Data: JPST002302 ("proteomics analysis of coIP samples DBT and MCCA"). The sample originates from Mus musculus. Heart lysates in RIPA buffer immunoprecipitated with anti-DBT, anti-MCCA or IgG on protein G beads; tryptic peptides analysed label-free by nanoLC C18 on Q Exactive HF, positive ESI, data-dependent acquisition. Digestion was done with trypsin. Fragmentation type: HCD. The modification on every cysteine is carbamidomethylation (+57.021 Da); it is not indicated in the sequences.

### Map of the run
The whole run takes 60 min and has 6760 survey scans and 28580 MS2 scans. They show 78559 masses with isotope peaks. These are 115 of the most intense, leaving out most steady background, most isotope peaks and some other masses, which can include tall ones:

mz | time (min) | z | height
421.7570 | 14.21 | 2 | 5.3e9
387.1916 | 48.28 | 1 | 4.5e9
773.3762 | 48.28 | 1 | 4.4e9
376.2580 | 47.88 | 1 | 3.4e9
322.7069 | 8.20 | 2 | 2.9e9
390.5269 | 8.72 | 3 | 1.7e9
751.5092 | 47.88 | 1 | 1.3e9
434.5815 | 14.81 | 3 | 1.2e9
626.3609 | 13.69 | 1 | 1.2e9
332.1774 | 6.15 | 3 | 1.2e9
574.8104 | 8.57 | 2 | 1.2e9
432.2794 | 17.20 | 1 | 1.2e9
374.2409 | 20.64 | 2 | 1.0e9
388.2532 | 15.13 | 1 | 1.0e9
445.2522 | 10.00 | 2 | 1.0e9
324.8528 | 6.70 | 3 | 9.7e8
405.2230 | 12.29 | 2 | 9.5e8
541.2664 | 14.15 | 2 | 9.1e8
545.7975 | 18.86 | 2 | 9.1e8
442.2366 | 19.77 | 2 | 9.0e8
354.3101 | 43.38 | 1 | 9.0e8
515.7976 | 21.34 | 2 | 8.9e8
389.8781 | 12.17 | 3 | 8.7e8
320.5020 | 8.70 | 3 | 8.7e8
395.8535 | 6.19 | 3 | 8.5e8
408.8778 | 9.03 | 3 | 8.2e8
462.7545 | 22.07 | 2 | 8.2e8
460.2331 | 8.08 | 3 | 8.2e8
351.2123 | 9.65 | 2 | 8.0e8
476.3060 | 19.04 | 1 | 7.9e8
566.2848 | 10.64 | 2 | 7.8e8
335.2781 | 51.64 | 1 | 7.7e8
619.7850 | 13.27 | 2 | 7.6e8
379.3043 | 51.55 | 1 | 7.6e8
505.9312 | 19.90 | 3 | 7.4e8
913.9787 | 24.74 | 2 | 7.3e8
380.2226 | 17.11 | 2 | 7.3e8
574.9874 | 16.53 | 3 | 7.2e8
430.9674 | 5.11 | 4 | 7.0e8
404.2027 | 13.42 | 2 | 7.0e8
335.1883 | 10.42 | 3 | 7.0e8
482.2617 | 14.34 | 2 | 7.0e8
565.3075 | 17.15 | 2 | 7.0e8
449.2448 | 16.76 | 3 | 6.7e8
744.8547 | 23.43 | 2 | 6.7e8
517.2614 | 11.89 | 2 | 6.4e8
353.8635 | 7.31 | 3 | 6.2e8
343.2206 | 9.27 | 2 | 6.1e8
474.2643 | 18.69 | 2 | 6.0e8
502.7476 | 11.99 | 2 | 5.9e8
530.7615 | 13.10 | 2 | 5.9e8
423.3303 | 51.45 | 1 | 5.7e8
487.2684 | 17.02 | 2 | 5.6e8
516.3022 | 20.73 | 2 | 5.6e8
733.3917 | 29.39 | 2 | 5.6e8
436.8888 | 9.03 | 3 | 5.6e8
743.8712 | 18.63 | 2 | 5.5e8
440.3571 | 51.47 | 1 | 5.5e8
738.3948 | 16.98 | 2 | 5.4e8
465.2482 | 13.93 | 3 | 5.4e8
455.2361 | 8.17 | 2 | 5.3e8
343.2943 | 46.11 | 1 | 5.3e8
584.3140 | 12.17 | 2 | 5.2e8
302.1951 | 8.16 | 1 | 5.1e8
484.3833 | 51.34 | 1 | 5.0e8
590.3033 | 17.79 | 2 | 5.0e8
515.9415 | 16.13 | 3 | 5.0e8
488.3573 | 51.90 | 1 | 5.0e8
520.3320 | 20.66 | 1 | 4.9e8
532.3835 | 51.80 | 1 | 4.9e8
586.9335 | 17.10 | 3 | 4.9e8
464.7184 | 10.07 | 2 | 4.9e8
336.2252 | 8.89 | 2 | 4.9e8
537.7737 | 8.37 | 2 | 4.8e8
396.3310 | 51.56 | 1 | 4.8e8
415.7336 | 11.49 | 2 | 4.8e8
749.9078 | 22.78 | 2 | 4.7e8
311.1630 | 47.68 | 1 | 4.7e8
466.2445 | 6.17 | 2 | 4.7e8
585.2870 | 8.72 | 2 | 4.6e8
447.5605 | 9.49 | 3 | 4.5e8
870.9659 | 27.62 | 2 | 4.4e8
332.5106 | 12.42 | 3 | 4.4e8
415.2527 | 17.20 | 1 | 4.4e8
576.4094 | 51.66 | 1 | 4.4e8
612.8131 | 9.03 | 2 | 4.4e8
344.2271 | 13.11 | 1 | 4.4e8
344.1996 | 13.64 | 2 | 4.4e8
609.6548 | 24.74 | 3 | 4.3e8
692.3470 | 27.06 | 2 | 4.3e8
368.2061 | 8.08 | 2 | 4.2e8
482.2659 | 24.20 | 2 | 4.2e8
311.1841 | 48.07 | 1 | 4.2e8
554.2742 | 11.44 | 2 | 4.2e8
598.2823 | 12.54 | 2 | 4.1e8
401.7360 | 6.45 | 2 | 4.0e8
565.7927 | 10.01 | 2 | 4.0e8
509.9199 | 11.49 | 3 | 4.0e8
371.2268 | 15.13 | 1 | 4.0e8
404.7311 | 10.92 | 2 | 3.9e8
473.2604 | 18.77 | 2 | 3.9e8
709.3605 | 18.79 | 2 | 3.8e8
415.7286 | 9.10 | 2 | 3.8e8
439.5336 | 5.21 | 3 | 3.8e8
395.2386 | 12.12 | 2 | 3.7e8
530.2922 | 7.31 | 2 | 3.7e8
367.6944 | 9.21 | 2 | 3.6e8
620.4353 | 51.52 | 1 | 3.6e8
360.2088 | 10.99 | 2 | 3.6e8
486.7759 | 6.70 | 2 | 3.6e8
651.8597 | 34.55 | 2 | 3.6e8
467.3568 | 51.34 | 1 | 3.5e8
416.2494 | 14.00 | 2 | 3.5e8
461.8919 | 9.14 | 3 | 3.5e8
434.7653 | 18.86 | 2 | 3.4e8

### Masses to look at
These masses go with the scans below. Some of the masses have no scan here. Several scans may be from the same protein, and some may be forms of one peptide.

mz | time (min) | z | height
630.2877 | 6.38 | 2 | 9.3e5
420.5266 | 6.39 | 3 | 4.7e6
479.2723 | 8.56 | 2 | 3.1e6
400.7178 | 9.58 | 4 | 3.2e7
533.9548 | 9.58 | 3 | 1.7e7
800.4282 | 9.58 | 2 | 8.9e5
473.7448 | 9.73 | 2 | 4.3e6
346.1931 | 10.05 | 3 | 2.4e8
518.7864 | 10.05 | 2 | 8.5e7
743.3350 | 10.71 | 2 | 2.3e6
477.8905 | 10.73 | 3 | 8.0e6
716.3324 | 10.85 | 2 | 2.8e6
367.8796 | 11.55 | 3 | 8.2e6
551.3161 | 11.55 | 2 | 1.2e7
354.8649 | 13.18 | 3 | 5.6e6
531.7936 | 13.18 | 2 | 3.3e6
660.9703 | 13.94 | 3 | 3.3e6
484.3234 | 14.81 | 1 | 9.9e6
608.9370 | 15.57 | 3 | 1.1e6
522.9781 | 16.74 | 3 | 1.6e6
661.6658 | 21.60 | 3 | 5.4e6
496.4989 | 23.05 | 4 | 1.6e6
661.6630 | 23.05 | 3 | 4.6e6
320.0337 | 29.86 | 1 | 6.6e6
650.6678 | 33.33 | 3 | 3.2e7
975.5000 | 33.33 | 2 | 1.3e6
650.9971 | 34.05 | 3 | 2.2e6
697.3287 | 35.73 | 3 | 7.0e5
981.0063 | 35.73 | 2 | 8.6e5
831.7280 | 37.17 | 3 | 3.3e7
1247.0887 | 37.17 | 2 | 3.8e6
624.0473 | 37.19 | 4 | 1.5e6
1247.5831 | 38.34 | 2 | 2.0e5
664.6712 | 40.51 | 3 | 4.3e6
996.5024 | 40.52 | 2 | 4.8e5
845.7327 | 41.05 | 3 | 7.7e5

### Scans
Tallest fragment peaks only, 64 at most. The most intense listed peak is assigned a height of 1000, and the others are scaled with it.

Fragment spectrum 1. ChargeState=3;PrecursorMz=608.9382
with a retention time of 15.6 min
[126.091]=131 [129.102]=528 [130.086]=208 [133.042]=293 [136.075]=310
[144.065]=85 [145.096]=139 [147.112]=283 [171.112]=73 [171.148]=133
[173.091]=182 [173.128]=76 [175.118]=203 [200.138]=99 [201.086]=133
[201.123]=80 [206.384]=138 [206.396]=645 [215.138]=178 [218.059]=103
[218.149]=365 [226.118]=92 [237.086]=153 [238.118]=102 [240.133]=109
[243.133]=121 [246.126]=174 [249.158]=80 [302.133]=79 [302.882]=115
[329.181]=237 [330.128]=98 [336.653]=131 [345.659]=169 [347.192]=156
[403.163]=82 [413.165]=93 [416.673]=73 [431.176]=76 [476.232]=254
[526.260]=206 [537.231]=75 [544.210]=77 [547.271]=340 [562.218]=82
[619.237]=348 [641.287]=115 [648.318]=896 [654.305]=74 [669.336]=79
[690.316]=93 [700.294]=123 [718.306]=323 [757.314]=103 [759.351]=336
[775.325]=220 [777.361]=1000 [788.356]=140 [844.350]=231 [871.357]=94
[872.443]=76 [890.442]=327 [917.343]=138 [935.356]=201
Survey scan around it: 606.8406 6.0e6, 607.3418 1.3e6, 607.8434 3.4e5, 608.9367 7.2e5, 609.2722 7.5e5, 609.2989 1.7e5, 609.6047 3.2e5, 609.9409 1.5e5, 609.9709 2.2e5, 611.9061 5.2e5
Sequence: [+42.0106]-KM[+15.9949]EDGVGCLETAEEAK (prob. 90%)
Peak assignments: y1-H2O (129.10), y1-NH3 (130.09), imm C(cam) (133.04), internal TA-CO (145.10), y1 (147.11), b1 (171.11), internal TA (173.09), y2-H2O (200.14), internal AE (201.09), y2-NH3 (201.12), internal LE-CO (215.14), internal GC (218.06), y2 (218.15), internal LE (243.13), internal ETA (302.13), y3-H2O (329.18), internal AEE (330.13), y3 (347.19), internal CLE (403.16), internal ETAE (431.18), y4 (476.23), b4-H2O (544.21), y5 (547.27), b4 (562.22), b5 (619.24), y6 (648.32), b6-CH4SO (654.31), b6-H2O (700.29), b6 (718.31), b7-H2O (757.31), y7-H2O (759.35), b7 (775.33), y7 (777.36), b8-CH4SO (871.36), y8 (890.44), b8-H2O (917.34), b8 (935.36)

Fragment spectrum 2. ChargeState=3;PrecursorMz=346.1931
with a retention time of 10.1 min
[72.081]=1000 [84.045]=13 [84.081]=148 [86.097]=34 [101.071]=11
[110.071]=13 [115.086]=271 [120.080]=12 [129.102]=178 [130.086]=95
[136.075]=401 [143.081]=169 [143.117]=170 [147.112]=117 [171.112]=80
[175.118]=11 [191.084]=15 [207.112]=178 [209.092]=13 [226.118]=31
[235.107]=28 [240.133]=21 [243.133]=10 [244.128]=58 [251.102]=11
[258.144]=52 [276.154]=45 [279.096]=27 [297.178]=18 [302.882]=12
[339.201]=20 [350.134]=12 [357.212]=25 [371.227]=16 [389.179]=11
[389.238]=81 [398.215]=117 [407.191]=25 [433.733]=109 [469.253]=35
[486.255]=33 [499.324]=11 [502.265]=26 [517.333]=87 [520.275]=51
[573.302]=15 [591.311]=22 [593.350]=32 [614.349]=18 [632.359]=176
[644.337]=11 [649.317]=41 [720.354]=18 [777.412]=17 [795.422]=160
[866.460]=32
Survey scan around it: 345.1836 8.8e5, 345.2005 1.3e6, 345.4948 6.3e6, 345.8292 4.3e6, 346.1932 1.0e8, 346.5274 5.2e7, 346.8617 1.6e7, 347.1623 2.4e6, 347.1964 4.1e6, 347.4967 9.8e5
Sequence: VAAYDKLEK (prob. 99%)
Peak assignments: imm V (72.08), imm E-H2O (84.05), imm K-NH3 (84.08), imm L/I (86.10), internal AA-CO (115.09), y1-H2O (129.10), y1-NH3 (130.09), imm Y (136.08), internal AA (143.08), a2 (143.12), y1 (147.11), b2 (171.11), internal AY-CO (207.11), internal AY (235.11), internal LE (243.13), internal DK (244.13), internal YD-CO (251.10), y2-H2O (258.14), y2 (276.15), internal YD (279.10), internal AYD (350.13), internal DKL (357.21), y3-H2O (371.23), y3 (389.24), y6^2+ (398.22), internal YDK (407.19), y7^2+ (433.73), y8^2+ (469.25), internal DKLE (486.26), y4-H2O (499.32), y4 (517.33), internal YDKL (520.28), y5-H2O (614.35), y5 (632.36), y6-H2O (777.41), y6 (795.42), y7 (866.46)

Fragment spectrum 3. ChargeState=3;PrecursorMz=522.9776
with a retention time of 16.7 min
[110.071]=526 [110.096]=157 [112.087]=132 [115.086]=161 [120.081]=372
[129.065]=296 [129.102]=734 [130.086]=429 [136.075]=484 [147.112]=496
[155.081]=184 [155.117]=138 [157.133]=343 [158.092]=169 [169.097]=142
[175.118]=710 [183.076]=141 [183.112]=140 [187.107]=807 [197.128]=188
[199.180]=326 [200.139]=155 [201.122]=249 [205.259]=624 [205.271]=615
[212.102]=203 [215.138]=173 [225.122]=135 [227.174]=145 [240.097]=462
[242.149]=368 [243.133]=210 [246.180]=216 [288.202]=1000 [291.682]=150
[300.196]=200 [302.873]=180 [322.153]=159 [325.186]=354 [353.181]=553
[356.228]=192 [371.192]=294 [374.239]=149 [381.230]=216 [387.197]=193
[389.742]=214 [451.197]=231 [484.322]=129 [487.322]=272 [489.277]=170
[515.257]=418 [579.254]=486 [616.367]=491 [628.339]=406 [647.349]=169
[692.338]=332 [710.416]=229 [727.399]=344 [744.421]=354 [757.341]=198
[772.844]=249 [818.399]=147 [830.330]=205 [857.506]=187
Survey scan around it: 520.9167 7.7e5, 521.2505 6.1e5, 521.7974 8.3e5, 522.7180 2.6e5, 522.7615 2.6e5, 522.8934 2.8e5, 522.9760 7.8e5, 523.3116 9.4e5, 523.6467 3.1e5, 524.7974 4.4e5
Sequence: [+26.0157]-KKVEAQLQELQVK (prob. 85%)
Peak assignments: y1-H2O (129.10), y1-NH3 (130.09), y1 (147.11), b1 (155.12), y2 (246.18), b5^2+ (291.68), y3-H2O (356.23), y3 (374.24), y4 (487.32), y5 (616.37), b6 (710.42), y6-NH3 (727.40), y6 (744.42), y7 (857.51)

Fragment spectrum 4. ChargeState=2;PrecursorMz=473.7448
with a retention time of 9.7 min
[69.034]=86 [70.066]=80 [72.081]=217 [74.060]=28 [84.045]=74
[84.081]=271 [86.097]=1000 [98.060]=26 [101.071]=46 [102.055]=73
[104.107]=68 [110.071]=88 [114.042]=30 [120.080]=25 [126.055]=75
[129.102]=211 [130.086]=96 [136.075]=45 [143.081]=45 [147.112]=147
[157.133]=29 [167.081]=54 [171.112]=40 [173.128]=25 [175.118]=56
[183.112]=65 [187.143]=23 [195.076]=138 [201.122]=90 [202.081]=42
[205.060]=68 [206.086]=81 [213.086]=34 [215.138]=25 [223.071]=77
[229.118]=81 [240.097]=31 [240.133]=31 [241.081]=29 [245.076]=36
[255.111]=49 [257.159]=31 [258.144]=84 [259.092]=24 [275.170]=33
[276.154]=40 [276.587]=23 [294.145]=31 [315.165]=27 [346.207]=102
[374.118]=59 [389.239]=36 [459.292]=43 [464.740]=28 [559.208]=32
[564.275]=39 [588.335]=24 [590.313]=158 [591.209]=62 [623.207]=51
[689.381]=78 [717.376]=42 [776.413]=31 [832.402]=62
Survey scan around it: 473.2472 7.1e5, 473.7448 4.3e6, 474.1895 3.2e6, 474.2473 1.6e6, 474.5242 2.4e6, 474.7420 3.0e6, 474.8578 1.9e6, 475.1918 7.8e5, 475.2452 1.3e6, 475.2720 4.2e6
Sequence: [+42.0106]-QSVSNLEK (prob. 90%)
Peak assignments: imm V (72.08), imm E-H2O (84.05), imm K-NH3 (84.08), imm L/I (86.10), imm Q (101.07), imm E (102.06), y1-H2O (129.10), y1-NH3 (130.09), a1 (143.08), y1 (147.11), internal SN (202.08), b2-H2O (240.10), b2-NH3 (241.08), y2-H2O (258.14), y2 (276.15), internal SNL (315.17), y3 (389.24), p-H2O^2+ (464.74), y5 (590.31), y6 (689.38), y7 (776.41)

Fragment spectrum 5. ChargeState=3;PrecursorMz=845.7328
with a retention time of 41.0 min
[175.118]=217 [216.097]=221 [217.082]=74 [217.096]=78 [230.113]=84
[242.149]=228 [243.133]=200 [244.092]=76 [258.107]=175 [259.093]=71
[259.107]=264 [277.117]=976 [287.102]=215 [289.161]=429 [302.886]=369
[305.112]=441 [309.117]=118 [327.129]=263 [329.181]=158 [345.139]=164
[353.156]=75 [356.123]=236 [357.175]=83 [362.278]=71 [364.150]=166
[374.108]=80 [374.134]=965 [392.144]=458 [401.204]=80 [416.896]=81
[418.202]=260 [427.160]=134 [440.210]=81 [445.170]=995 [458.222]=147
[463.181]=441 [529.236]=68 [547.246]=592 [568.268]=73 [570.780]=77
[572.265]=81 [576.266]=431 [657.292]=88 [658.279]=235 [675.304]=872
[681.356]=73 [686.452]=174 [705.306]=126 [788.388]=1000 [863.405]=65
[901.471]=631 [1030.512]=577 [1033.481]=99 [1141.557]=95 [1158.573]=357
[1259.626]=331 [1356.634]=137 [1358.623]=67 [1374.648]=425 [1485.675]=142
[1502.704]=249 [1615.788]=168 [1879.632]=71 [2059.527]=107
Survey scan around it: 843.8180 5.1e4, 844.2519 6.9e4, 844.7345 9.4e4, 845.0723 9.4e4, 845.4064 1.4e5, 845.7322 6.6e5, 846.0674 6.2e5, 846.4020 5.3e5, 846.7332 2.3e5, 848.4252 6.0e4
Sequence: [+42.0106]-DFSALESQLQDTQELLQEENR (prob. 90%)
Peak assignments: y1 (175.12), internal SQ (216.10), internal ES (217.08), internal TQ (230.11), internal QL (242.15), internal LE (243.13), internal QD (244.09), internal QE (258.11), internal EE (259.09), a2 (277.12), b2-H2O (287.10), y2 (289.16), b2 (305.11), internal ESQ-H2O (327.13), internal SQL (329.18), internal ESQ (345.14), internal LQD (357.18), a3 (364.15), b3-H2O (374.13), b3 (392.14), internal SALE (401.20), y3 (418.20), b4-H2O (445.17), internal LESQ (458.22), b4 (463.18), y4-H2O (529.24), y4 (547.25), y9-H2O^2+ (570.78), b5 (576.27), y5-H2O (657.29), y5-NH3 (658.28), y5 (675.30), b6 (705.31), y6 (788.39), y7 (901.47), y8 (1030.51), b9 (1033.48), y9 (1158.57), y10 (1259.63), y11-H2O (1356.63), y11 (1374.65), y12-NH3 (1485.68), y12 (1502.70), y13 (1615.79)

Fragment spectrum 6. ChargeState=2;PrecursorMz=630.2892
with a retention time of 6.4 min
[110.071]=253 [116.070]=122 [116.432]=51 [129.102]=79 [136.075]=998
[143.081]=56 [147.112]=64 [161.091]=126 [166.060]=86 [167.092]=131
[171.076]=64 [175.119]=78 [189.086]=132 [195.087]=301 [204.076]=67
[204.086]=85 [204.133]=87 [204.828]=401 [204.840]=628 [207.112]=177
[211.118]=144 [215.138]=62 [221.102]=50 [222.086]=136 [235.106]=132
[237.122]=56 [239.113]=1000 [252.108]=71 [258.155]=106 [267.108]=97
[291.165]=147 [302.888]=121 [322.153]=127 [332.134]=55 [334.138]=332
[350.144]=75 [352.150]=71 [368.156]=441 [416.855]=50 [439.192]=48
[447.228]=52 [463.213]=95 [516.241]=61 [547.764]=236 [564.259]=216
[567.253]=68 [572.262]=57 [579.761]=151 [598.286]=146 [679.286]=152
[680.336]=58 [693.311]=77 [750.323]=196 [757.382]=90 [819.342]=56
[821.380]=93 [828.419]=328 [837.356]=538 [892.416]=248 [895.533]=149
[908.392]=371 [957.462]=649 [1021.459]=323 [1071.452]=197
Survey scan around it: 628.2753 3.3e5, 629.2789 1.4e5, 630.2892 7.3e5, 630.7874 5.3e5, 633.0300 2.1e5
Sequence: THEAQIQ[+0.9840]EM[+15.9949]R (prob. 95%)
Peak assignments: imm H (110.07), y1 (175.12), a2 (211.12), b2-H2O (221.10), b2 (239.11), y2-CH4SO (258.16), y2 (322.15), b3-H2O (350.14), b3 (368.16), b4 (439.19), y4-CH4SO (516.24), y9-CH4SO^2+ (547.76), b5 (567.25), y9^2+ (579.76), p-CH4SO^2+ (598.29), b6 (680.34), y6-CH4SO (757.38), y6 (821.38), y7-CH4SO (828.42), y7 (892.42), y8-CH4SO (957.46), y8 (1021.46)

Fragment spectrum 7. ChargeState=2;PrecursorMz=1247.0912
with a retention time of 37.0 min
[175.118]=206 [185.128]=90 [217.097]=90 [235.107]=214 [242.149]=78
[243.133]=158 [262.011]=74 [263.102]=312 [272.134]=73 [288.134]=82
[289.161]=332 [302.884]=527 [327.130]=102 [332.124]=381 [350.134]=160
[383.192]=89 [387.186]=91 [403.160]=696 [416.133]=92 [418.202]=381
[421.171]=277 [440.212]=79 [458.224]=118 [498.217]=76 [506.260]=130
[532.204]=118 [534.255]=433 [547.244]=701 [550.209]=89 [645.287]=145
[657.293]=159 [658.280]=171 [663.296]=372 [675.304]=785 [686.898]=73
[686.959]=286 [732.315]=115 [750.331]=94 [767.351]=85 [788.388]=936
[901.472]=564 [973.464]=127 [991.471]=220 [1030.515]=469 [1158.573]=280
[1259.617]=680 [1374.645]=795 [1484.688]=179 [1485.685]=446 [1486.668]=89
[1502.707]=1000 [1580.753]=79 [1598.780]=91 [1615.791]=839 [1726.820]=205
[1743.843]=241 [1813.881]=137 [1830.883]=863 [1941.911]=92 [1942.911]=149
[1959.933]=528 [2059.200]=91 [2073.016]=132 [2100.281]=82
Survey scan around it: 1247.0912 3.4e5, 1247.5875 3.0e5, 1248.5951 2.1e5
Relative to scan 5, this peptide measures about 42.01 Da lighter. Recurring here: that scan's y6, y7, y8, y9, y10, y11, y12 and y13. Moved by the same mass: that scan's b2 to 263.10, b3 to 350.13, b4 to 421.17, b5 to 534.26, b6 to 663.30.
Sequence: DFSALESQLQDTQELLQEENR (prob. 99%)
Peak assignments: y1 (175.12), internal AL (185.13), a2 (235.11), internal QL (242.15), internal LE (243.13), b2 (263.10), y2-NH3 (272.13), y2 (289.16), b3-H2O (332.12), b3 (350.13), b4-H2O (403.16), y3 (418.20), b4 (421.17), internal LESQ (458.22), a5 (506.26), b5 (534.26), y4 (547.24), b6-H2O (645.29), y5-H2O (657.29), y5-NH3 (658.28), b6 (663.30), y5 (675.30), b7-H2O (732.32), b7 (750.33), y6 (788.39), y7 (901.47), b9-H2O (973.46), b9 (991.47), y8 (1030.52), y9 (1158.57), y10 (1259.62), y11 (1374.65), y12-H2O (1484.69), y12-NH3 (1485.69), y12 (1502.71), y13 (1615.79), y14-NH3 (1726.82), y14 (1743.84), y15 (1830.88), y16-H2O (1941.91), y16-NH3 (1942.91), y16 (1959.93), y17 (2073.02)

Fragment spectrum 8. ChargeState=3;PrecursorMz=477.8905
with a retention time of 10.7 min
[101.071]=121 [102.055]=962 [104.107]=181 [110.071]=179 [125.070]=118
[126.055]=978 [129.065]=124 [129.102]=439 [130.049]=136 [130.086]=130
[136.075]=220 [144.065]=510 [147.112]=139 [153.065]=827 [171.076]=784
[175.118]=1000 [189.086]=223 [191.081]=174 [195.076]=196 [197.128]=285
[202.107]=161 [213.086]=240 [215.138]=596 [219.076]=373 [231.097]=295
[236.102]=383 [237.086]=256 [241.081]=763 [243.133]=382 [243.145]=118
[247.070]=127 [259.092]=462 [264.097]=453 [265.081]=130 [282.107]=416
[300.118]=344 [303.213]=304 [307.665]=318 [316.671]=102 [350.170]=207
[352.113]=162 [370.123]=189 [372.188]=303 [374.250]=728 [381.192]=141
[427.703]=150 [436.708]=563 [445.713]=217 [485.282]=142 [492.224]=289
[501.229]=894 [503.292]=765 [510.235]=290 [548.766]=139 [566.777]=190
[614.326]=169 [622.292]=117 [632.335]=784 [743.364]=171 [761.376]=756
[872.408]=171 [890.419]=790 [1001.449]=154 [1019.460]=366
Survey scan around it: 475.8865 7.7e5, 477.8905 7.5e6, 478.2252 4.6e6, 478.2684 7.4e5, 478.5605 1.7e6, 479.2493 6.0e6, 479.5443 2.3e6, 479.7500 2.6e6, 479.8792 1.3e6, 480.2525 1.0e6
Sequence: [+42.0106]-EQLEEEEEAKR (prob. 90%)
Peak assignments: imm Q (101.07), imm E (102.06), a1 (144.07), y1 (175.12), internal LE-CO (215.14), internal EE-CO (231.10), internal EE-H2O (241.08), internal LE (243.13), y4-H2O^2+ (243.15), internal EE (259.09), b2-H2O (282.11), b2 (300.12), y2 (303.21), y5-H2O^2+ (307.67), y5^2+ (316.67), y6-H2O^2+ (372.19), y3 (374.25), y6^2+ (381.19), y7-H2O^2+ (436.71), y7^2+ (445.71), y4-H2O (485.28), y8-H2O^2+ (501.23), y4 (503.29), y8^2+ (510.24), y9^2+ (566.78), y5-H2O (614.33), y10-NH3^2+ (622.29), y5 (632.34), y6-H2O (743.36), y6 (761.38), y7-H2O (872.41), y7 (890.42), y8-H2O (1001.45), y8 (1019.46)

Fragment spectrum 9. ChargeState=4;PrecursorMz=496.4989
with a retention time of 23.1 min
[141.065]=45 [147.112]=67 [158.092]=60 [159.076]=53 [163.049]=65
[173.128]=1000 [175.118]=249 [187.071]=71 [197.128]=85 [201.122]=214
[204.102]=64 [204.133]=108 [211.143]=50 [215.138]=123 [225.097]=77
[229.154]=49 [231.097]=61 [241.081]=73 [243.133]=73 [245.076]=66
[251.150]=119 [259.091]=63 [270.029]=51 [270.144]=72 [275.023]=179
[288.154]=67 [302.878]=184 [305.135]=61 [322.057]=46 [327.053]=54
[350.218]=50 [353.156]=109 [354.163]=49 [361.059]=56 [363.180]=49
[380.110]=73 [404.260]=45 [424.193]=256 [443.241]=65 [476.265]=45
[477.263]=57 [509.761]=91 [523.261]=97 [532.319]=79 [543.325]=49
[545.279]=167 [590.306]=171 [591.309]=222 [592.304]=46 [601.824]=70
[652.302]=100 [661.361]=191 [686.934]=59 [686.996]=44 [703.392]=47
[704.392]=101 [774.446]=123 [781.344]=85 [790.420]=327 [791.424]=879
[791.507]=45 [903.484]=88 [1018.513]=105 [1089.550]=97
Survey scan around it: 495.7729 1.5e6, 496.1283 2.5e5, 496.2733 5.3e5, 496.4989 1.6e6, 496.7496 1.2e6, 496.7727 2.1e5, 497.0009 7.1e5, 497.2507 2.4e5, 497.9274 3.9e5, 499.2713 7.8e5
Sequence: HSQAVEELADQ[+0.9840]LEQTKR (prob. 99%)
Peak assignments: y1-NH3 (158.09), y1 (175.12), b2 (225.10), b3 (353.16), y3 (404.26), b4 (424.19), y7-H2O^2+ (443.24), y8^2+ (509.76), b5 (523.26), y4 (532.32), y9^2+ (545.28), y10^2+ (601.82), b6 (652.30), y5 (661.36), y6 (774.45), b7 (781.34), y7 (903.48), y8 (1018.51), y9 (1089.55)

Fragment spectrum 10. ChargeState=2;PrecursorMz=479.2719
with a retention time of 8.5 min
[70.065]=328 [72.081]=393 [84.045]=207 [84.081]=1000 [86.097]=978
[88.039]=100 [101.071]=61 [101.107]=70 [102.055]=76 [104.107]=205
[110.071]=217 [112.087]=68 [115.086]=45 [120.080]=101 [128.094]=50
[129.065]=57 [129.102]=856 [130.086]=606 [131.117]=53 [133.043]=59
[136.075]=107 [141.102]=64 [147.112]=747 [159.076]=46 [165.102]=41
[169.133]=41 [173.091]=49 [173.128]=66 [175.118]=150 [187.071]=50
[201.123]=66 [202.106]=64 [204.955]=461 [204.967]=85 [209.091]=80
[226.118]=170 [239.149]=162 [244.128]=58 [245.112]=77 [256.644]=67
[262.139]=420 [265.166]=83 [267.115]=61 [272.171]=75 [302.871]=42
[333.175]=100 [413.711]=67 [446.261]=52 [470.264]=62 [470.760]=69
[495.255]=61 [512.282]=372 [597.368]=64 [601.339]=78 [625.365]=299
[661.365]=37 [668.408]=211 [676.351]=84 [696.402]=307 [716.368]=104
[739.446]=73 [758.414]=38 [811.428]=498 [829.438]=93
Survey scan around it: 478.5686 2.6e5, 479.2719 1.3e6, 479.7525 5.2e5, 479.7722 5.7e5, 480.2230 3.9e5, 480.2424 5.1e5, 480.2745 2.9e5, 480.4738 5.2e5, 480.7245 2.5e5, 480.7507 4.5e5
Sequence: [+26.0157]-VRTELADK (prob. 90%)
Peak assignments: imm V (72.08), imm E-H2O (84.05), imm K-NH3 (84.08), imm L/I (86.10), imm D (88.04), imm K (101.11), imm E (102.06), imm R-NH3 (112.09), y1-H2O (129.10), y1-NH3 (130.09), y1 (147.11), internal AD-CO (159.08), internal AD (187.07), y2-H2O (244.13), y2-NH3 (245.11), b4^2+ (256.64), y2 (262.14), b2-NH3 (265.17), y3 (333.18), y4 (446.26), p-H2O^2+ (470.26), p-NH3^2+ (470.76), b4-NH3 (495.26), b4 (512.28), a5 (597.37), b5 (625.37), a6 (668.41), y6 (676.35), b6 (696.40), b7 (811.43)

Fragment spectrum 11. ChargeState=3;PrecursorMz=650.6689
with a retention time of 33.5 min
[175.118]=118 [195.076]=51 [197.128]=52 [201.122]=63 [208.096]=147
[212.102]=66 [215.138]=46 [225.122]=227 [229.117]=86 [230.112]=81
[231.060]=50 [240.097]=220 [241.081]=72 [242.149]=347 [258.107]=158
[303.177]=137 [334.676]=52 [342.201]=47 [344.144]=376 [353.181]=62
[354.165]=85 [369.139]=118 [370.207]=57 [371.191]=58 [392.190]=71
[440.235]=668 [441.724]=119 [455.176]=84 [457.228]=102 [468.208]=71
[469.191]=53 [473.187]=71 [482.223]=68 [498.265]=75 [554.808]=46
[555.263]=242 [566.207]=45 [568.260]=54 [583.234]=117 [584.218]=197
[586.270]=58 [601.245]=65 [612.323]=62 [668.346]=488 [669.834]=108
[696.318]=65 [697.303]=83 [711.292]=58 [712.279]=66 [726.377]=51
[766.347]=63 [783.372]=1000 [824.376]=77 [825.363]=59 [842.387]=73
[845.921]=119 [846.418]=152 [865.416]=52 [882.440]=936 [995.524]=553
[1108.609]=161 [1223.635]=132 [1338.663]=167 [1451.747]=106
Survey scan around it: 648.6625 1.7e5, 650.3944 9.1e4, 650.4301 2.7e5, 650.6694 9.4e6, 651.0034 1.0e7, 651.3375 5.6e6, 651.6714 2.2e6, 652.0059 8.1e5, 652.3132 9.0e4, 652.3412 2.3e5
Sequence: LQQELDDLLVDLDHQR (prob. 99%)
Peak assignments: y1 (175.12), internal LD-CO (201.12), b2-NH3 (225.12), internal LD (229.12), internal QE-CO (230.11), internal DD (231.06), internal QE-H2O (240.10), b2 (242.15), internal QE (258.11), y2 (303.18), y5^2+ (334.68), internal DLL (342.20), internal LDD (344.14), b3-NH3 (353.18), b3 (370.21), internal QEL (371.19), y6^2+ (392.19), y3 (440.24), y7^2+ (441.72), internal LDDL (457.23), internal ELDD (473.19), b4-NH3 (482.22), y8^2+ (498.27), y9^2+ (554.81), y4 (555.26), y10^2+ (612.32), y5 (668.35), y11^2+ (669.83), y12^2+ (726.38), y6-NH3 (766.35), y6 (783.37), b7-H2O (824.38), b7-NH3 (825.36), b7 (842.39), y14-H2O^2+ (845.92), y14-NH3^2+ (846.42), y7-NH3 (865.42), y7 (882.44), y8 (995.52), y9 (1108.61), y10 (1223.64), y11 (1338.66), y12 (1451.75)

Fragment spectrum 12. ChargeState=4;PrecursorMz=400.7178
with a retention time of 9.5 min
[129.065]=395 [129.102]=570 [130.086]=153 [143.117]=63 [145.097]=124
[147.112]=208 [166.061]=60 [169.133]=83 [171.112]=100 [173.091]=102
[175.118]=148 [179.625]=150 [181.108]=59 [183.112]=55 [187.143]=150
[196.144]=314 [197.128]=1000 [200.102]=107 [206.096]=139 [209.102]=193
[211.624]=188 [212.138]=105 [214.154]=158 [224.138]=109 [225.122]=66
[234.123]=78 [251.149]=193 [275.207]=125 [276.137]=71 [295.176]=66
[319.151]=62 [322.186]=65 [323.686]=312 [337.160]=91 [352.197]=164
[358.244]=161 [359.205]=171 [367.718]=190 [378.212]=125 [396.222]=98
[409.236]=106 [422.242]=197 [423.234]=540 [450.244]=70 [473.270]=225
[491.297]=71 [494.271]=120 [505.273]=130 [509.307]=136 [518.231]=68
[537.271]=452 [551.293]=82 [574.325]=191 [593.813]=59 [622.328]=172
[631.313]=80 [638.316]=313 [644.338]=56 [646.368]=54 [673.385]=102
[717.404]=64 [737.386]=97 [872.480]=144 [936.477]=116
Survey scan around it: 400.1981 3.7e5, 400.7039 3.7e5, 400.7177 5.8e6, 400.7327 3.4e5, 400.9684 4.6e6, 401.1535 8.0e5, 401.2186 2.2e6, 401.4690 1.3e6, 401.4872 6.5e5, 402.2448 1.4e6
Sequence: QIATLHAQVTDM[+15.9949]KK (prob. 99%)
Peak assignments: y1-H2O (129.10), y1-NH3 (130.09), y1 (147.11), y3-CH4SO^2+ (179.63), y3^2+ (211.62), a2 (214.15), b2-H2O (224.14), b2-NH3 (225.12), y2 (275.21), b3-H2O (295.18), internal LHA (322.19), b6-H2O^2+ (323.69), internal HAQ (337.16), internal TLH (352.20), y3-CH4SO (358.24), b7-H2O^2+ (359.21), y3 (422.24), b8-H2O^2+ (423.23), internal LHAQ (450.24), y4-CH4SO (473.27), b5-H2O (509.31), y4 (537.27), y10^2+ (593.81), y5 (638.32), y11^2+ (644.34), b6-H2O (646.37), y6-CH4SO (673.39), b7-H2O (717.40), y6 (737.39), y8-CH4SO (872.48), y8 (936.48)

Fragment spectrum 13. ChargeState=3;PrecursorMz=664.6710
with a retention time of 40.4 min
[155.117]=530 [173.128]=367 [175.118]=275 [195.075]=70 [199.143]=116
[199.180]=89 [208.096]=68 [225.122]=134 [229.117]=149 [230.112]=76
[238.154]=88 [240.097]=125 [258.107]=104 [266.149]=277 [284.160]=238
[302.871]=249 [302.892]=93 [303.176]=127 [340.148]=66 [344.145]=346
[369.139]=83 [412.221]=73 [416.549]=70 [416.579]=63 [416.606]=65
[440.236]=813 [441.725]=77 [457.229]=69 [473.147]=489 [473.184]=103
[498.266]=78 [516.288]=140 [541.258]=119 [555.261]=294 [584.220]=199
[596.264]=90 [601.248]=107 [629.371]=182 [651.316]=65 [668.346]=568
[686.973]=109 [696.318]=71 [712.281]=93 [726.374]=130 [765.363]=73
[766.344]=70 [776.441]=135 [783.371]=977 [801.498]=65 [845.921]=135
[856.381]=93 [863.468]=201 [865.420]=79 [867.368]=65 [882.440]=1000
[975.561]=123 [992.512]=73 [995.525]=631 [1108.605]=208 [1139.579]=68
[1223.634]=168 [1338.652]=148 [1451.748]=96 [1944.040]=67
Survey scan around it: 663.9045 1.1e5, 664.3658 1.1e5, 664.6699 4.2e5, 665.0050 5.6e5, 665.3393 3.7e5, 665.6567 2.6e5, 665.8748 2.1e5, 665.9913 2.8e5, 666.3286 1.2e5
Compared with scan 11, the neutral mass is about 42.01 Da heavier. The peaks in common include scan 11's y7^2+, y8, y8^2+, y9, y10, y11, y12 and y12^2+. Shifted by that mass: that scan's b2 to 284.16, b3 to 412.22.
Sequence: [+42.0106]-LQQELDDLLVDLDHQR (prob. 85%)
Peak assignments: y1 (175.12), internal LD (229.12), internal QE-CO (230.11), internal QE-H2O (240.10), internal QE (258.11), b2-H2O (266.15), b2 (284.16), y2 (303.18), internal LDD (344.15), b3 (412.22), y3 (440.24), y7^2+ (441.73), internal LDDL (457.23), internal ELDD (473.18), y8^2+ (498.27), b4 (541.26), y4 (555.26), y5-NH3 (651.32), y5 (668.35), y12^2+ (726.37), y6-H2O (765.36), y6-NH3 (766.34), y6 (783.37), y14-H2O^2+ (845.92), y7-NH3 (865.42), b7-NH3 (867.37), y7 (882.44), y8 (995.53), y9 (1108.61), y10 (1223.63), y11 (1338.65), y12 (1451.75)

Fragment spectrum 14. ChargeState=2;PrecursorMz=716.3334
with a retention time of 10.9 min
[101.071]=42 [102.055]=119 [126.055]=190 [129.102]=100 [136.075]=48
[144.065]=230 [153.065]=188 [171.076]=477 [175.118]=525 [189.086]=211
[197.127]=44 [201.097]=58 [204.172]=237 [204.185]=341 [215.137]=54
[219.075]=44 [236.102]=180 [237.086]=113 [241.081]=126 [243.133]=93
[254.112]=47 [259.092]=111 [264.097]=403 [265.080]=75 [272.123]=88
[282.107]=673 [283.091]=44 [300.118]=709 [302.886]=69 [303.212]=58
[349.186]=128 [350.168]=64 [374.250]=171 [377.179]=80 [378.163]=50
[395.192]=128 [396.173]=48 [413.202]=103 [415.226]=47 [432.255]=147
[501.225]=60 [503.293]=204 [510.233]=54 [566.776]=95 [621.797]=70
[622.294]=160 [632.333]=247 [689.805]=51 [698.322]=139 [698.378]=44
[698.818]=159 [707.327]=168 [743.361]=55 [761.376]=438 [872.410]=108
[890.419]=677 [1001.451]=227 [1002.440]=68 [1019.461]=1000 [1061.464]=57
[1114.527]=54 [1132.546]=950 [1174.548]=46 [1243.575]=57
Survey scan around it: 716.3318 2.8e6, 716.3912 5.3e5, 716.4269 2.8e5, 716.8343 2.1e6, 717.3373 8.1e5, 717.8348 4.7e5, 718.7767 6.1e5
Same neutral mass as scan 8, in a different charge state and at about the same time. Shared peaks include scan 8's y3, y4, y5, y6, y7, y8, y8^2+ and y9^2+.
Sequence: [+42.0106]-EQLEEEEEAKR (prob. 70%)
Peak assignments: imm Q (101.07), imm E (102.06), a1 (144.07), y1 (175.12), internal LE-CO (215.14), internal EE-H2O (241.08), internal LE (243.13), internal EE (259.09), a2 (272.12), b2-H2O (282.11), b2-NH3 (283.09), b2 (300.12), y2 (303.21), y3 (374.25), b3-H2O (395.19), b3-NH3 (396.17), b3 (413.20), y8-H2O^2+ (501.23), y4 (503.29), y8^2+ (510.23), y9^2+ (566.78), y10-H2O^2+ (621.80), y10-NH3^2+ (622.29), y5 (632.33), p-H2O^2+ (707.33), y6-H2O (743.36), y6 (761.38), y7-H2O (872.41), y7 (890.42), y8-H2O (1001.45), y8-NH3 (1002.44), y8 (1019.46), y9-H2O (1114.53), y9 (1132.55), y10-NH3 (1243.58)

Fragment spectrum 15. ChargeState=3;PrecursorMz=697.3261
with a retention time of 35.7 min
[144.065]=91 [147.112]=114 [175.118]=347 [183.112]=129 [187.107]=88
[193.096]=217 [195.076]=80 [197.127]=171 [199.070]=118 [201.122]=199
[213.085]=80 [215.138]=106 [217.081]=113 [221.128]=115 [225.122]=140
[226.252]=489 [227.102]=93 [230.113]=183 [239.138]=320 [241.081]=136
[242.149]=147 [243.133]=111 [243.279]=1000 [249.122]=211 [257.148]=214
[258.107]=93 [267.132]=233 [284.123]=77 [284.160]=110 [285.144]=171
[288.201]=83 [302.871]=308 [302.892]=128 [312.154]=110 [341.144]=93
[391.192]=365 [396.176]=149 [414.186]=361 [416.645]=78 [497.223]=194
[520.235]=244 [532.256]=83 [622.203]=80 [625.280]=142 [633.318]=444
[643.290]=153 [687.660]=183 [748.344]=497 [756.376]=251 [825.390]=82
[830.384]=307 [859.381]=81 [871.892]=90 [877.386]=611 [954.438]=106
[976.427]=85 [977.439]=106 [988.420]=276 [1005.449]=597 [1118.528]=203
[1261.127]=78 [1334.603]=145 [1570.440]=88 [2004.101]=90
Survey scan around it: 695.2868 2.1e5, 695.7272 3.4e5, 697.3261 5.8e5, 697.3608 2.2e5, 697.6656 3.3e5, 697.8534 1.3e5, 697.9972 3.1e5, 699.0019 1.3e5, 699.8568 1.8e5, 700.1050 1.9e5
Sequence: [+42.0106]-ELETQISELQEDLESER (prob. 60%)
Peak assignments: a1 (144.07), y1 (175.12), internal IS-H2O (183.11), internal SE-H2O (199.07), internal IS (201.12), internal LE-CO (215.14), internal SE (217.08), internal LE-H2O (225.12), internal TQ (230.11), internal QI (242.15), internal LE (243.13), a2 (257.15), internal QE (258.11), b2-H2O (267.13), b2 (285.14), y3 (391.19), b3-H2O (396.18), b3 (414.19), b4-H2O (497.22), y4 (520.24), b5-H2O (625.28), y5 (633.32), b5 (643.29), y6 (748.34), b6 (756.38), b7-H2O (825.39), y14-NH3^2+ (830.38), y7-H2O (859.38), y7 (877.39), b8-H2O (954.44), y8-NH3 (988.42), y8 (1005.45), y9 (1118.53), y11 (1334.60)

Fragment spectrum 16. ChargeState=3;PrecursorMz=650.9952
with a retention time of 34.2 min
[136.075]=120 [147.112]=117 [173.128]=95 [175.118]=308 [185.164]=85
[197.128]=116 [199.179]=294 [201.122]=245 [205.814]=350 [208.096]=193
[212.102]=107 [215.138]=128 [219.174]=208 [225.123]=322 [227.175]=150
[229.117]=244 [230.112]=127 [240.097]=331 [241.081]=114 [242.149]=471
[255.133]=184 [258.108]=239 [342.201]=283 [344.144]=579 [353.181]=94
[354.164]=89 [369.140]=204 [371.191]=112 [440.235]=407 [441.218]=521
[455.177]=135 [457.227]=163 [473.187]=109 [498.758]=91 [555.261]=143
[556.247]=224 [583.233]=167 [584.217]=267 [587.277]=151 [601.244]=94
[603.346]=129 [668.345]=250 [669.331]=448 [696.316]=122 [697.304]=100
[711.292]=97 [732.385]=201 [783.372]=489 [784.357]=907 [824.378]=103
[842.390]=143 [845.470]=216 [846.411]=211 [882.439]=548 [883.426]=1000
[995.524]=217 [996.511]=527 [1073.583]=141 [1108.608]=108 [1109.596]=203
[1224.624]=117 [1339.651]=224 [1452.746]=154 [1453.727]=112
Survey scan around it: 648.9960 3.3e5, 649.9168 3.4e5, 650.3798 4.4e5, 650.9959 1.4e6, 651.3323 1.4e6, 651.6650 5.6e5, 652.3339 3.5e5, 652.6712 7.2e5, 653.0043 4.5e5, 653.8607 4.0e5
Against scan 11, this peptide measures about 0.98 Da heavier. Recurring here: that scan's b2, b7 and y1. Moved by the same mass: scan 11's y3 to 441.22, y4 to 556.25, y5 to 669.33, y6 to 784.36, y7 to 883.43.
Sequence: LQQELDDLLVDLDHQ[+0.9840]R (prob. 90%)
Peak assignments: y1 (175.12), internal LL-CO (199.18), internal LD-CO (201.12), b2-NH3 (225.12), internal LL (227.18), internal LD (229.12), internal QE-CO (230.11), internal QE-H2O (240.10), b2 (242.15), internal QE (258.11), internal DLL (342.20), internal LDD (344.14), b3-NH3 (353.18), internal QEL (371.19), y3 (441.22), internal LDDL (457.23), internal ELDD (473.19), y8^2+ (498.76), y4 (556.25), y5 (669.33), y6 (784.36), b7-H2O (824.38), b7 (842.39), y14-H2O^2+ (846.41), y7 (883.43), y8 (996.51), y9 (1109.60), y10 (1224.62), y11 (1339.65), y12 (1452.75)

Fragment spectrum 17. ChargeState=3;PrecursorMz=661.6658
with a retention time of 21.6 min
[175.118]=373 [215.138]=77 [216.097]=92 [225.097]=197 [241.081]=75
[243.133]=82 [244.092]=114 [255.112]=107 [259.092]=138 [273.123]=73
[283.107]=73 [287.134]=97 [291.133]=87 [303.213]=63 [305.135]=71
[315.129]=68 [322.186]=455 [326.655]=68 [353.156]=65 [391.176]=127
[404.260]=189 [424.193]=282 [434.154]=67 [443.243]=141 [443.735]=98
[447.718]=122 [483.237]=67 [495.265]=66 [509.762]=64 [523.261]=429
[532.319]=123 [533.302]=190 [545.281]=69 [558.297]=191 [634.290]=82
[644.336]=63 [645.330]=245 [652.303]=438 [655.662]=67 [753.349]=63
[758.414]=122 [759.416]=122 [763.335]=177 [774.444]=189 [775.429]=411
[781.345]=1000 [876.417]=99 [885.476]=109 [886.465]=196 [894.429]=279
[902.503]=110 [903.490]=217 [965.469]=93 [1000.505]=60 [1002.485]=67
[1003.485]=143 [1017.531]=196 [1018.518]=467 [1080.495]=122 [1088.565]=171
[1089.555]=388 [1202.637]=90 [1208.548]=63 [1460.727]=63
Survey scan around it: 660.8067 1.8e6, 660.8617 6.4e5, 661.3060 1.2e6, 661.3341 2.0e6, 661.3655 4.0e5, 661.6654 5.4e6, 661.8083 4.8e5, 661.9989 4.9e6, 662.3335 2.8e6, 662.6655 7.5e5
Same neutral mass as scan 9, in a different charge state. A modification may sit on another residue here, which would move the fragments between the two sites. Recurring here: scan 9's b7, y1, y3, y7, y8, y8^2+, y9 and y9^2+.
Sequence: HSQAVEELADQLEQ[+0.9840]TKR (prob. 95%)
Peak assignments: y1 (175.12), internal EL-CO (215.14), internal SQ (216.10), b2 (225.10), internal EE-H2O (241.08), internal EL (243.13), internal DQ (244.09), internal EE (259.09), internal SQA (287.13), y2 (303.21), internal ADQ (315.13), b6^2+ (326.66), b3 (353.16), b7^2+ (391.18), y3 (404.26), b4 (424.19), y7-H2O^2+ (443.24), y7-NH3^2+ (443.74), b8^2+ (447.72), b9^2+ (483.24), a5 (495.27), y8^2+ (509.76), b5 (523.26), y4 (533.30), y9^2+ (545.28), b6-H2O (634.29), y5-H2O (644.34), b6 (652.30), p-H2O^3+ (655.66), a7 (753.35), b7-H2O (763.34), y6 (775.43), b7 (781.35), b8-H2O (876.42), y7-H2O (885.48), y7-NH3 (886.47), b8 (894.43), y7 (903.49), b9 (965.47), y8-H2O (1000.51), y8 (1018.52), b10 (1080.50), y9 (1089.56), y10 (1202.64), b11 (1208.55), y12 (1460.73)

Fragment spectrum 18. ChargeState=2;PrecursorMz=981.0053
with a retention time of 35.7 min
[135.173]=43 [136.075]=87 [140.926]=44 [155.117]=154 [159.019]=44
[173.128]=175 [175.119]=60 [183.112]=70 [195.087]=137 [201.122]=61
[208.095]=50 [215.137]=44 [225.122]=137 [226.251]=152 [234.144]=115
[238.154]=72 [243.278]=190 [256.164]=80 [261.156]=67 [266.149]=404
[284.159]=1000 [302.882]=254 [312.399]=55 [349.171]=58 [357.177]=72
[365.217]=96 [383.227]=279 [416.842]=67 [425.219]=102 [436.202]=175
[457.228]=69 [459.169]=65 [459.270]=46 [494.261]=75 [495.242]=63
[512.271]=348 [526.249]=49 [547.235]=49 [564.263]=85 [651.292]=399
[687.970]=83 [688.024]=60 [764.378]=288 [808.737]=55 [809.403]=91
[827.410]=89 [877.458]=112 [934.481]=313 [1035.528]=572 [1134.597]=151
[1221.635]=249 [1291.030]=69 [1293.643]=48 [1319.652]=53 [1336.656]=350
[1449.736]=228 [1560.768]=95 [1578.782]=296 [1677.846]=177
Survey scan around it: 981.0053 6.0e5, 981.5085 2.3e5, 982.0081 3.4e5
Sequence: [+42.0106]-LQVELDSVTGLLSQSDSK (prob. 50%)
Peak assignments: internal VT-CO (173.13), internal VT-H2O (183.11), internal VT (201.12), y2 (234.14), a2 (256.16), b2-H2O (266.15), b2 (284.16), y3 (349.17), internal QVE (357.18), b3-H2O (365.22), b3 (383.23), y4 (436.20), internal VELD (457.23), b4-H2O (494.26), b4-NH3 (495.24), b4 (512.27), y5-NH3 (547.24), y5 (564.26), y6 (651.29), y7 (764.38), b7-H2O (809.40), b7 (827.41), y8 (877.46), y9 (934.48), y10 (1035.53), y11 (1134.60), y12 (1221.64), y13 (1336.66), y14 (1449.74), y15-H2O (1560.77), y15 (1578.78), y16 (1677.85)

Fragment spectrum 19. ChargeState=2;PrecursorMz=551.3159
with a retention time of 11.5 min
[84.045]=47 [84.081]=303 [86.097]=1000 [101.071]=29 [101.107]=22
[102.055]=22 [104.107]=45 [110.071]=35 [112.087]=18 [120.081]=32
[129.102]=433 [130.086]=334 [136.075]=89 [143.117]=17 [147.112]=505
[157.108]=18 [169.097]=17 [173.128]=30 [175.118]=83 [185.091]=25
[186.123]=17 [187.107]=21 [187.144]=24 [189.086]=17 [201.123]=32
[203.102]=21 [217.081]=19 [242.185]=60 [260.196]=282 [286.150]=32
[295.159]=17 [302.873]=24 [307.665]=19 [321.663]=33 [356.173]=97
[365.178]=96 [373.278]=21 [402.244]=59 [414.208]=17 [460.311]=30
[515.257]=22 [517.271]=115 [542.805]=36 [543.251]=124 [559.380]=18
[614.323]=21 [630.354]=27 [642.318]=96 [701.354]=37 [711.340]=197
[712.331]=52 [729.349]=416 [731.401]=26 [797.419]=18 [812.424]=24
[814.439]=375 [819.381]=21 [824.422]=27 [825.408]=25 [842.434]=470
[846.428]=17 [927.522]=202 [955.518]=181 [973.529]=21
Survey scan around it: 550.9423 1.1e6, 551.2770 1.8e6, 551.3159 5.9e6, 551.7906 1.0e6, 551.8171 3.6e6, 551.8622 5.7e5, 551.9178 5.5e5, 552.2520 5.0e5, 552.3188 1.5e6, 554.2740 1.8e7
Sequence: REQEVSILK (prob. 99%)
Peak assignments: imm E-H2O (84.05), imm K-NH3 (84.08), imm L/I (86.10), imm Q (101.07), imm K (101.11), imm E (102.06), imm R-NH3 (112.09), y1-H2O (129.10), y1-NH3 (130.09), y1 (147.11), internal VS-H2O (169.10), internal SI-CO (173.13), internal VS (187.11), internal SI (201.12), y2-H2O (242.19), y2 (260.20), b2 (286.15), b5^2+ (321.66), b6-H2O^2+ (356.17), b6^2+ (365.18), y3 (373.28), b3 (414.21), y4 (460.31), a4 (515.26), p-NH3^2+ (542.81), b4 (543.25), y5 (559.38), a5 (614.32), b5 (642.32), a6 (701.35), b6-H2O (711.34), b6 (729.35), a7 (814.44), b7-H2O (824.42), b7-NH3 (825.41), b7 (842.43), a8 (927.52), b8 (955.52)

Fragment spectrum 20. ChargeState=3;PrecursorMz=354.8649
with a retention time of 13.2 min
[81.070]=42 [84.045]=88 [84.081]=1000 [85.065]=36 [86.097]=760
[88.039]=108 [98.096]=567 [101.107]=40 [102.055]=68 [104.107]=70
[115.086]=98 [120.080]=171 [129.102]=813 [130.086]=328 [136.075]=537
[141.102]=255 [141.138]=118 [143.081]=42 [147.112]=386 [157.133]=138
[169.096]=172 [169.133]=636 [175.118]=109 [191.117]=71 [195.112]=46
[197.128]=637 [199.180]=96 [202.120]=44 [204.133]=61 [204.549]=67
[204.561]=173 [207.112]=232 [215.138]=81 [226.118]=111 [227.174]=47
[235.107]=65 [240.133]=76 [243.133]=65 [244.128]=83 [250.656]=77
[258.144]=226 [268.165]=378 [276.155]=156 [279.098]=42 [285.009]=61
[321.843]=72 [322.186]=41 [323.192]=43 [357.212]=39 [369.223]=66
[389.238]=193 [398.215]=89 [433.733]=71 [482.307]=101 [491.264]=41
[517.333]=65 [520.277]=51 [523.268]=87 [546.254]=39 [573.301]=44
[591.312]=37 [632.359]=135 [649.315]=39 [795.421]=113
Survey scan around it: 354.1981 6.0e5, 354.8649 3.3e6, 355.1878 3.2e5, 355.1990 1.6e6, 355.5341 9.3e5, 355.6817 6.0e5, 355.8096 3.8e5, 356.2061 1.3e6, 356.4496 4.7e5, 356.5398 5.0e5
Compared with scan 2, this peptide measures about 26.02 Da heavier. Shared peaks include that scan's y1, y2, y3, y4, y5, y6, y6^2+ and y7^2+. Moved by the same mass: that scan's b2 to 197.13.
Sequence: [+26.0157]-VAAYDKLEK (prob. 85%)
Peak assignments: imm E-H2O (84.05), imm K-NH3 (84.08), imm L/I (86.10), imm D (88.04), a1 (98.10), imm K (101.11), imm E (102.06), internal AA-CO (115.09), y1-H2O (129.10), y1-NH3 (130.09), imm Y (136.08), internal AA (143.08), y1 (147.11), a2 (169.13), b2 (197.13), internal AY-CO (207.11), internal LE-CO (215.14), internal AY (235.11), internal LE (243.13), internal DK (244.13), y4-NH3^2+ (250.66), y2-H2O (258.14), b3 (268.17), y2 (276.16), internal YD (279.10), internal DKL (357.21), y3 (389.24), y6^2+ (398.22), y7^2+ (433.73), y4 (517.33), internal YDKL (520.28), b5 (546.25), y5 (632.36), y6 (795.42)

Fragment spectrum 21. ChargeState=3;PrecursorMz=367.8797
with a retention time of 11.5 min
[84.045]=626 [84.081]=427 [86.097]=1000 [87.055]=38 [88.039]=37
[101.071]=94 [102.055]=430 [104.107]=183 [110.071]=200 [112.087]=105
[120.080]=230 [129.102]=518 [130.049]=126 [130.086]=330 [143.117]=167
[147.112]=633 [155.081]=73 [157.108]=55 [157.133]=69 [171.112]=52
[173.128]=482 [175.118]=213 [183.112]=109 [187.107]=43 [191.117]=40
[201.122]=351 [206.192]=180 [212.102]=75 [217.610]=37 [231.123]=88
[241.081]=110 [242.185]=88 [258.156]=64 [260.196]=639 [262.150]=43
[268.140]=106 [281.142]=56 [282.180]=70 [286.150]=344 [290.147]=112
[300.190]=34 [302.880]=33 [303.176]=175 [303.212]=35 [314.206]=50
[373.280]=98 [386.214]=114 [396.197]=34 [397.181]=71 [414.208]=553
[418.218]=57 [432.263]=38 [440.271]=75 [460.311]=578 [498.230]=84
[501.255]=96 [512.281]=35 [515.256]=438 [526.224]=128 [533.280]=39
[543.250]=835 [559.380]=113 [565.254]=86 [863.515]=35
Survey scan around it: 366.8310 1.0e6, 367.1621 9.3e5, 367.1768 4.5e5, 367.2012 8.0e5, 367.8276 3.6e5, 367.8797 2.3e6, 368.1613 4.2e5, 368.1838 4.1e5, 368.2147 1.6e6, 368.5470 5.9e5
Same neutral mass as scan 19, in a different charge state and at about the same time. The peaks in common include that scan's b2, b3, b4, y1, y2, y3, y4 and y5.
Sequence: REQEVSILK (prob. 95%); alternatively REQEVTVLK (prob. 5%)
Peak assignments (best match): imm E-H2O (84.05), imm K-NH3 (84.08), imm L/I (86.10), imm Q (101.07), imm E (102.06), imm R-NH3 (112.09), y1-H2O (129.10), y1-NH3 (130.09), y1 (147.11), internal SI-CO (173.13), internal SI-H2O (183.11), internal VS (187.11), internal SI (201.12), y2-H2O (242.19), a2 (258.16), y2 (260.20), b2-H2O (268.14), internal VSI-H2O (282.18), b2 (286.15), internal VSI (300.19), internal SIL (314.21), y3 (373.28), a3 (386.21), b3-H2O (396.20), b3-NH3 (397.18), b3 (414.21), y4 (460.31), a4 (515.26), b4-NH3 (526.22), b4 (543.25), y5 (559.38)

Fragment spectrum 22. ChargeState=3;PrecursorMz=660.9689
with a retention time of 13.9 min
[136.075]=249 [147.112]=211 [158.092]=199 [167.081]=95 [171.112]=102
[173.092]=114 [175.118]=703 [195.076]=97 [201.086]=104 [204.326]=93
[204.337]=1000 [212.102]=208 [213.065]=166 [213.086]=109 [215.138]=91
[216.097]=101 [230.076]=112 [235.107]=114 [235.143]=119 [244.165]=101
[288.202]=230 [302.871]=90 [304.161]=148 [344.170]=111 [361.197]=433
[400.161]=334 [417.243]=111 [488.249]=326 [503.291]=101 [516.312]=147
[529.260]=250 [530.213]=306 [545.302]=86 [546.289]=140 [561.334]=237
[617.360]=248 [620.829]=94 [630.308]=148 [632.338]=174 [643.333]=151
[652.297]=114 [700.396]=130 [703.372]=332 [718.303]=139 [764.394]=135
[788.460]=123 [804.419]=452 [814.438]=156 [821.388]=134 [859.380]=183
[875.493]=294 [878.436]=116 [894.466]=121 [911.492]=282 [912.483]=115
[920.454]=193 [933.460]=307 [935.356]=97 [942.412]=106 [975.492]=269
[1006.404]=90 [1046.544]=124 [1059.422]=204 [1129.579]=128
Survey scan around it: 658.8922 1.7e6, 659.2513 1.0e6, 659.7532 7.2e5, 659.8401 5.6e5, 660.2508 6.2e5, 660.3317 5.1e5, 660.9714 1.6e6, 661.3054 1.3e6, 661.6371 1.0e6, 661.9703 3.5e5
Relative to scan 1, the neutral mass is about 156.09 Da heavier. The peaks in common include scan 1's b1, b6 and b8. Moved by the same mass: that scan's y3 to 503.29 (y4 here), y4 to 632.34 (y5 here), y5 to 703.37 (y6 here), y6 to 804.42 (y7 here), y7 to 933.46 (y8 here).
Sequence: [+42.0106]-KM[+15.9949]EDGVGCLETAEEAKR (prob. 90%)
Peak assignments: y1-NH3 (158.09), b1 (171.11), y1 (175.12), y4 (503.29), y5 (632.34), y6 (703.37), b6 (718.30), y7 (804.42), y8 (933.46), b8 (935.36), y9 (1046.54)

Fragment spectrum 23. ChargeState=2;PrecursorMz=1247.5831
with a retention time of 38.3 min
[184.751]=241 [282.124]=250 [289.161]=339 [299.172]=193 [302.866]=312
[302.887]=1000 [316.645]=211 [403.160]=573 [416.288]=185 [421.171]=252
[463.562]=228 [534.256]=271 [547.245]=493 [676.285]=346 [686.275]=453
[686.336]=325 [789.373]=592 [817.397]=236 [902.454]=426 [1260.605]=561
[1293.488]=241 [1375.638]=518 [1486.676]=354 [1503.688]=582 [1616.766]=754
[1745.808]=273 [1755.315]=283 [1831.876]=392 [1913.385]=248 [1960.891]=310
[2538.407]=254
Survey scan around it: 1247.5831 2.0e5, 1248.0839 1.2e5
Against scan 7, the neutral mass is about 0.98 Da heavier. Recurring here: scan 7's b4, b5, y2 and y4. Moved by the same mass: scan 7's y5 to 676.29, y6 to 789.37, y7 to 902.45, y10 to 1260.61, y11 to 1375.64.
Sequence: DFSALESQLQDTQELLQ[+0.9840]EENR (prob. 99%)
Peak assignments: y2 (289.16), b4-H2O (403.16), b4 (421.17), b5 (534.26), y4 (547.25), y5 (676.29), y6 (789.37), y7 (902.45), y10 (1260.61), y11 (1375.64), y12-NH3 (1486.68), y12 (1503.69), y13 (1616.77), y15 (1831.88), y16 (1960.89)

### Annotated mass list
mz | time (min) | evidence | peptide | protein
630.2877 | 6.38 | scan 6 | THEAQIQ[+0.9840]EM[+15.9949]R | Myh9
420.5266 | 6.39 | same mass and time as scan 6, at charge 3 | THEAQIQ[+0.9840]EM[+15.9949]R | Myh9
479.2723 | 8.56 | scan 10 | [+26.0157]-VRTELADK | Myh9 (or a close relative)
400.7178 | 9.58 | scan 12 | QIATLHAQVTDM[+15.9949]KK | Myh9
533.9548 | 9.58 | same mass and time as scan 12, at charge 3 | QIATLHAQVTDM[+15.9949]KK | Myh9
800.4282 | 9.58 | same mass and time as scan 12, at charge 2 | QIATLHAQVTDM[+15.9949]KK | Myh9
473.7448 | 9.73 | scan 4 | [+42.0106]-QSVSNLEK | Myh9
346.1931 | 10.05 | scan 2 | VAAYDKLEK | Myh9
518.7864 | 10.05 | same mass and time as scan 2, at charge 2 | VAAYDKLEK | Myh9
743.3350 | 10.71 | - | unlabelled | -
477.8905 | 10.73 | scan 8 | [+42.0106]-EQLEEEEEAKR | Myh9
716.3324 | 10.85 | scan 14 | [+42.0106]-EQLEEEEEAKR (uncertain) | Myh9, if the peptide is right
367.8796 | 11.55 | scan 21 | REQEVSILK | Myh9
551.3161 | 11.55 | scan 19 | REQEVSILK | Myh9
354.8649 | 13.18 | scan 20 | [+26.0157]-VAAYDKLEK | Myh9
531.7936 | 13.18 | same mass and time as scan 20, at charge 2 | [+26.0157]-VAAYDKLEK | Myh9
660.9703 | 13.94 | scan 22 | [+42.0106]-KM[+15.9949]EDGVGCLETAEEAKR | Myh9
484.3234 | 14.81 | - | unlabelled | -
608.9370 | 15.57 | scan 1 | [+42.0106]-KM[+15.9949]EDGVGCLETAEEAK | Myh9
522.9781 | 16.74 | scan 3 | [+26.0157]-KKVEAQLQELQVK | Myh9
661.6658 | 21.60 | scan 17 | HSQAVEELADQLEQ[+0.9840]TKR | Myh9
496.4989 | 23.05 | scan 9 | HSQAVEELADQ[+0.9840]LEQTKR | Myh9
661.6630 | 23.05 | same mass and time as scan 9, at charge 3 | HSQAVEELADQ[+0.9840]LEQTKR | Myh9
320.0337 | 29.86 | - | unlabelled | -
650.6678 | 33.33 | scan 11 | LQQELDDLLVDLDHQR | Myh9
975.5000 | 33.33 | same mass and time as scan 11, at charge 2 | LQQELDDLLVDLDHQR | Myh9
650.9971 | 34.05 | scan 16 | LQQELDDLLVDLDHQ[+0.9840]R | Myh9
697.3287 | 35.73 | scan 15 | [+42.0106]-ELETQISELQEDLESER (uncertain) | Myh9, if the peptide is right
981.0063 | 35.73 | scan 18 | [+42.0106]-LQVELDSVTGLLSQSDSK (uncertain) | Myh9, if the peptide is right
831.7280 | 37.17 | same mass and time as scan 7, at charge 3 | DFSALESQLQDTQELLQEENR | Myh9
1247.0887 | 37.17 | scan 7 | DFSALESQLQDTQELLQEENR | Myh9
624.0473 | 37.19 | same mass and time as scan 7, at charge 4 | DFSALESQLQDTQELLQEENR | Myh9
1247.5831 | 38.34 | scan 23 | DFSALESQLQDTQELLQ[+0.9840]EENR | Myh9
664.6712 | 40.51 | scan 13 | [+42.0106]-LQQELDDLLVDLDHQR | Myh9
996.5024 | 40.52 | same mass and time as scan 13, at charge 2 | [+42.0106]-LQQELDDLLVDLDHQR | Myh9
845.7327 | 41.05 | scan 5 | [+42.0106]-DFSALESQLQDTQELLQEENR | Myh9

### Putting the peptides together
- Scans 1, 2, 3, 4, 5, 6, 7, 8, 9, 10, 11, 12, 13, 16, 17, 19, 20, 21, 22 and 23: 13 peptides of Myosin-9 (Myh9, Q8VDD5). These scans cover residues 1165-1173, 1182-1191, 1194-1210, 1248-1260, 1267-1274, 1302-1322, 1343-1353, 1358-1388, 1405-1413 and 1418-1441 of its 1960 residues. 1 of the peptides could also come from a close relative. Scans 14, 15 and 18 may belong here too.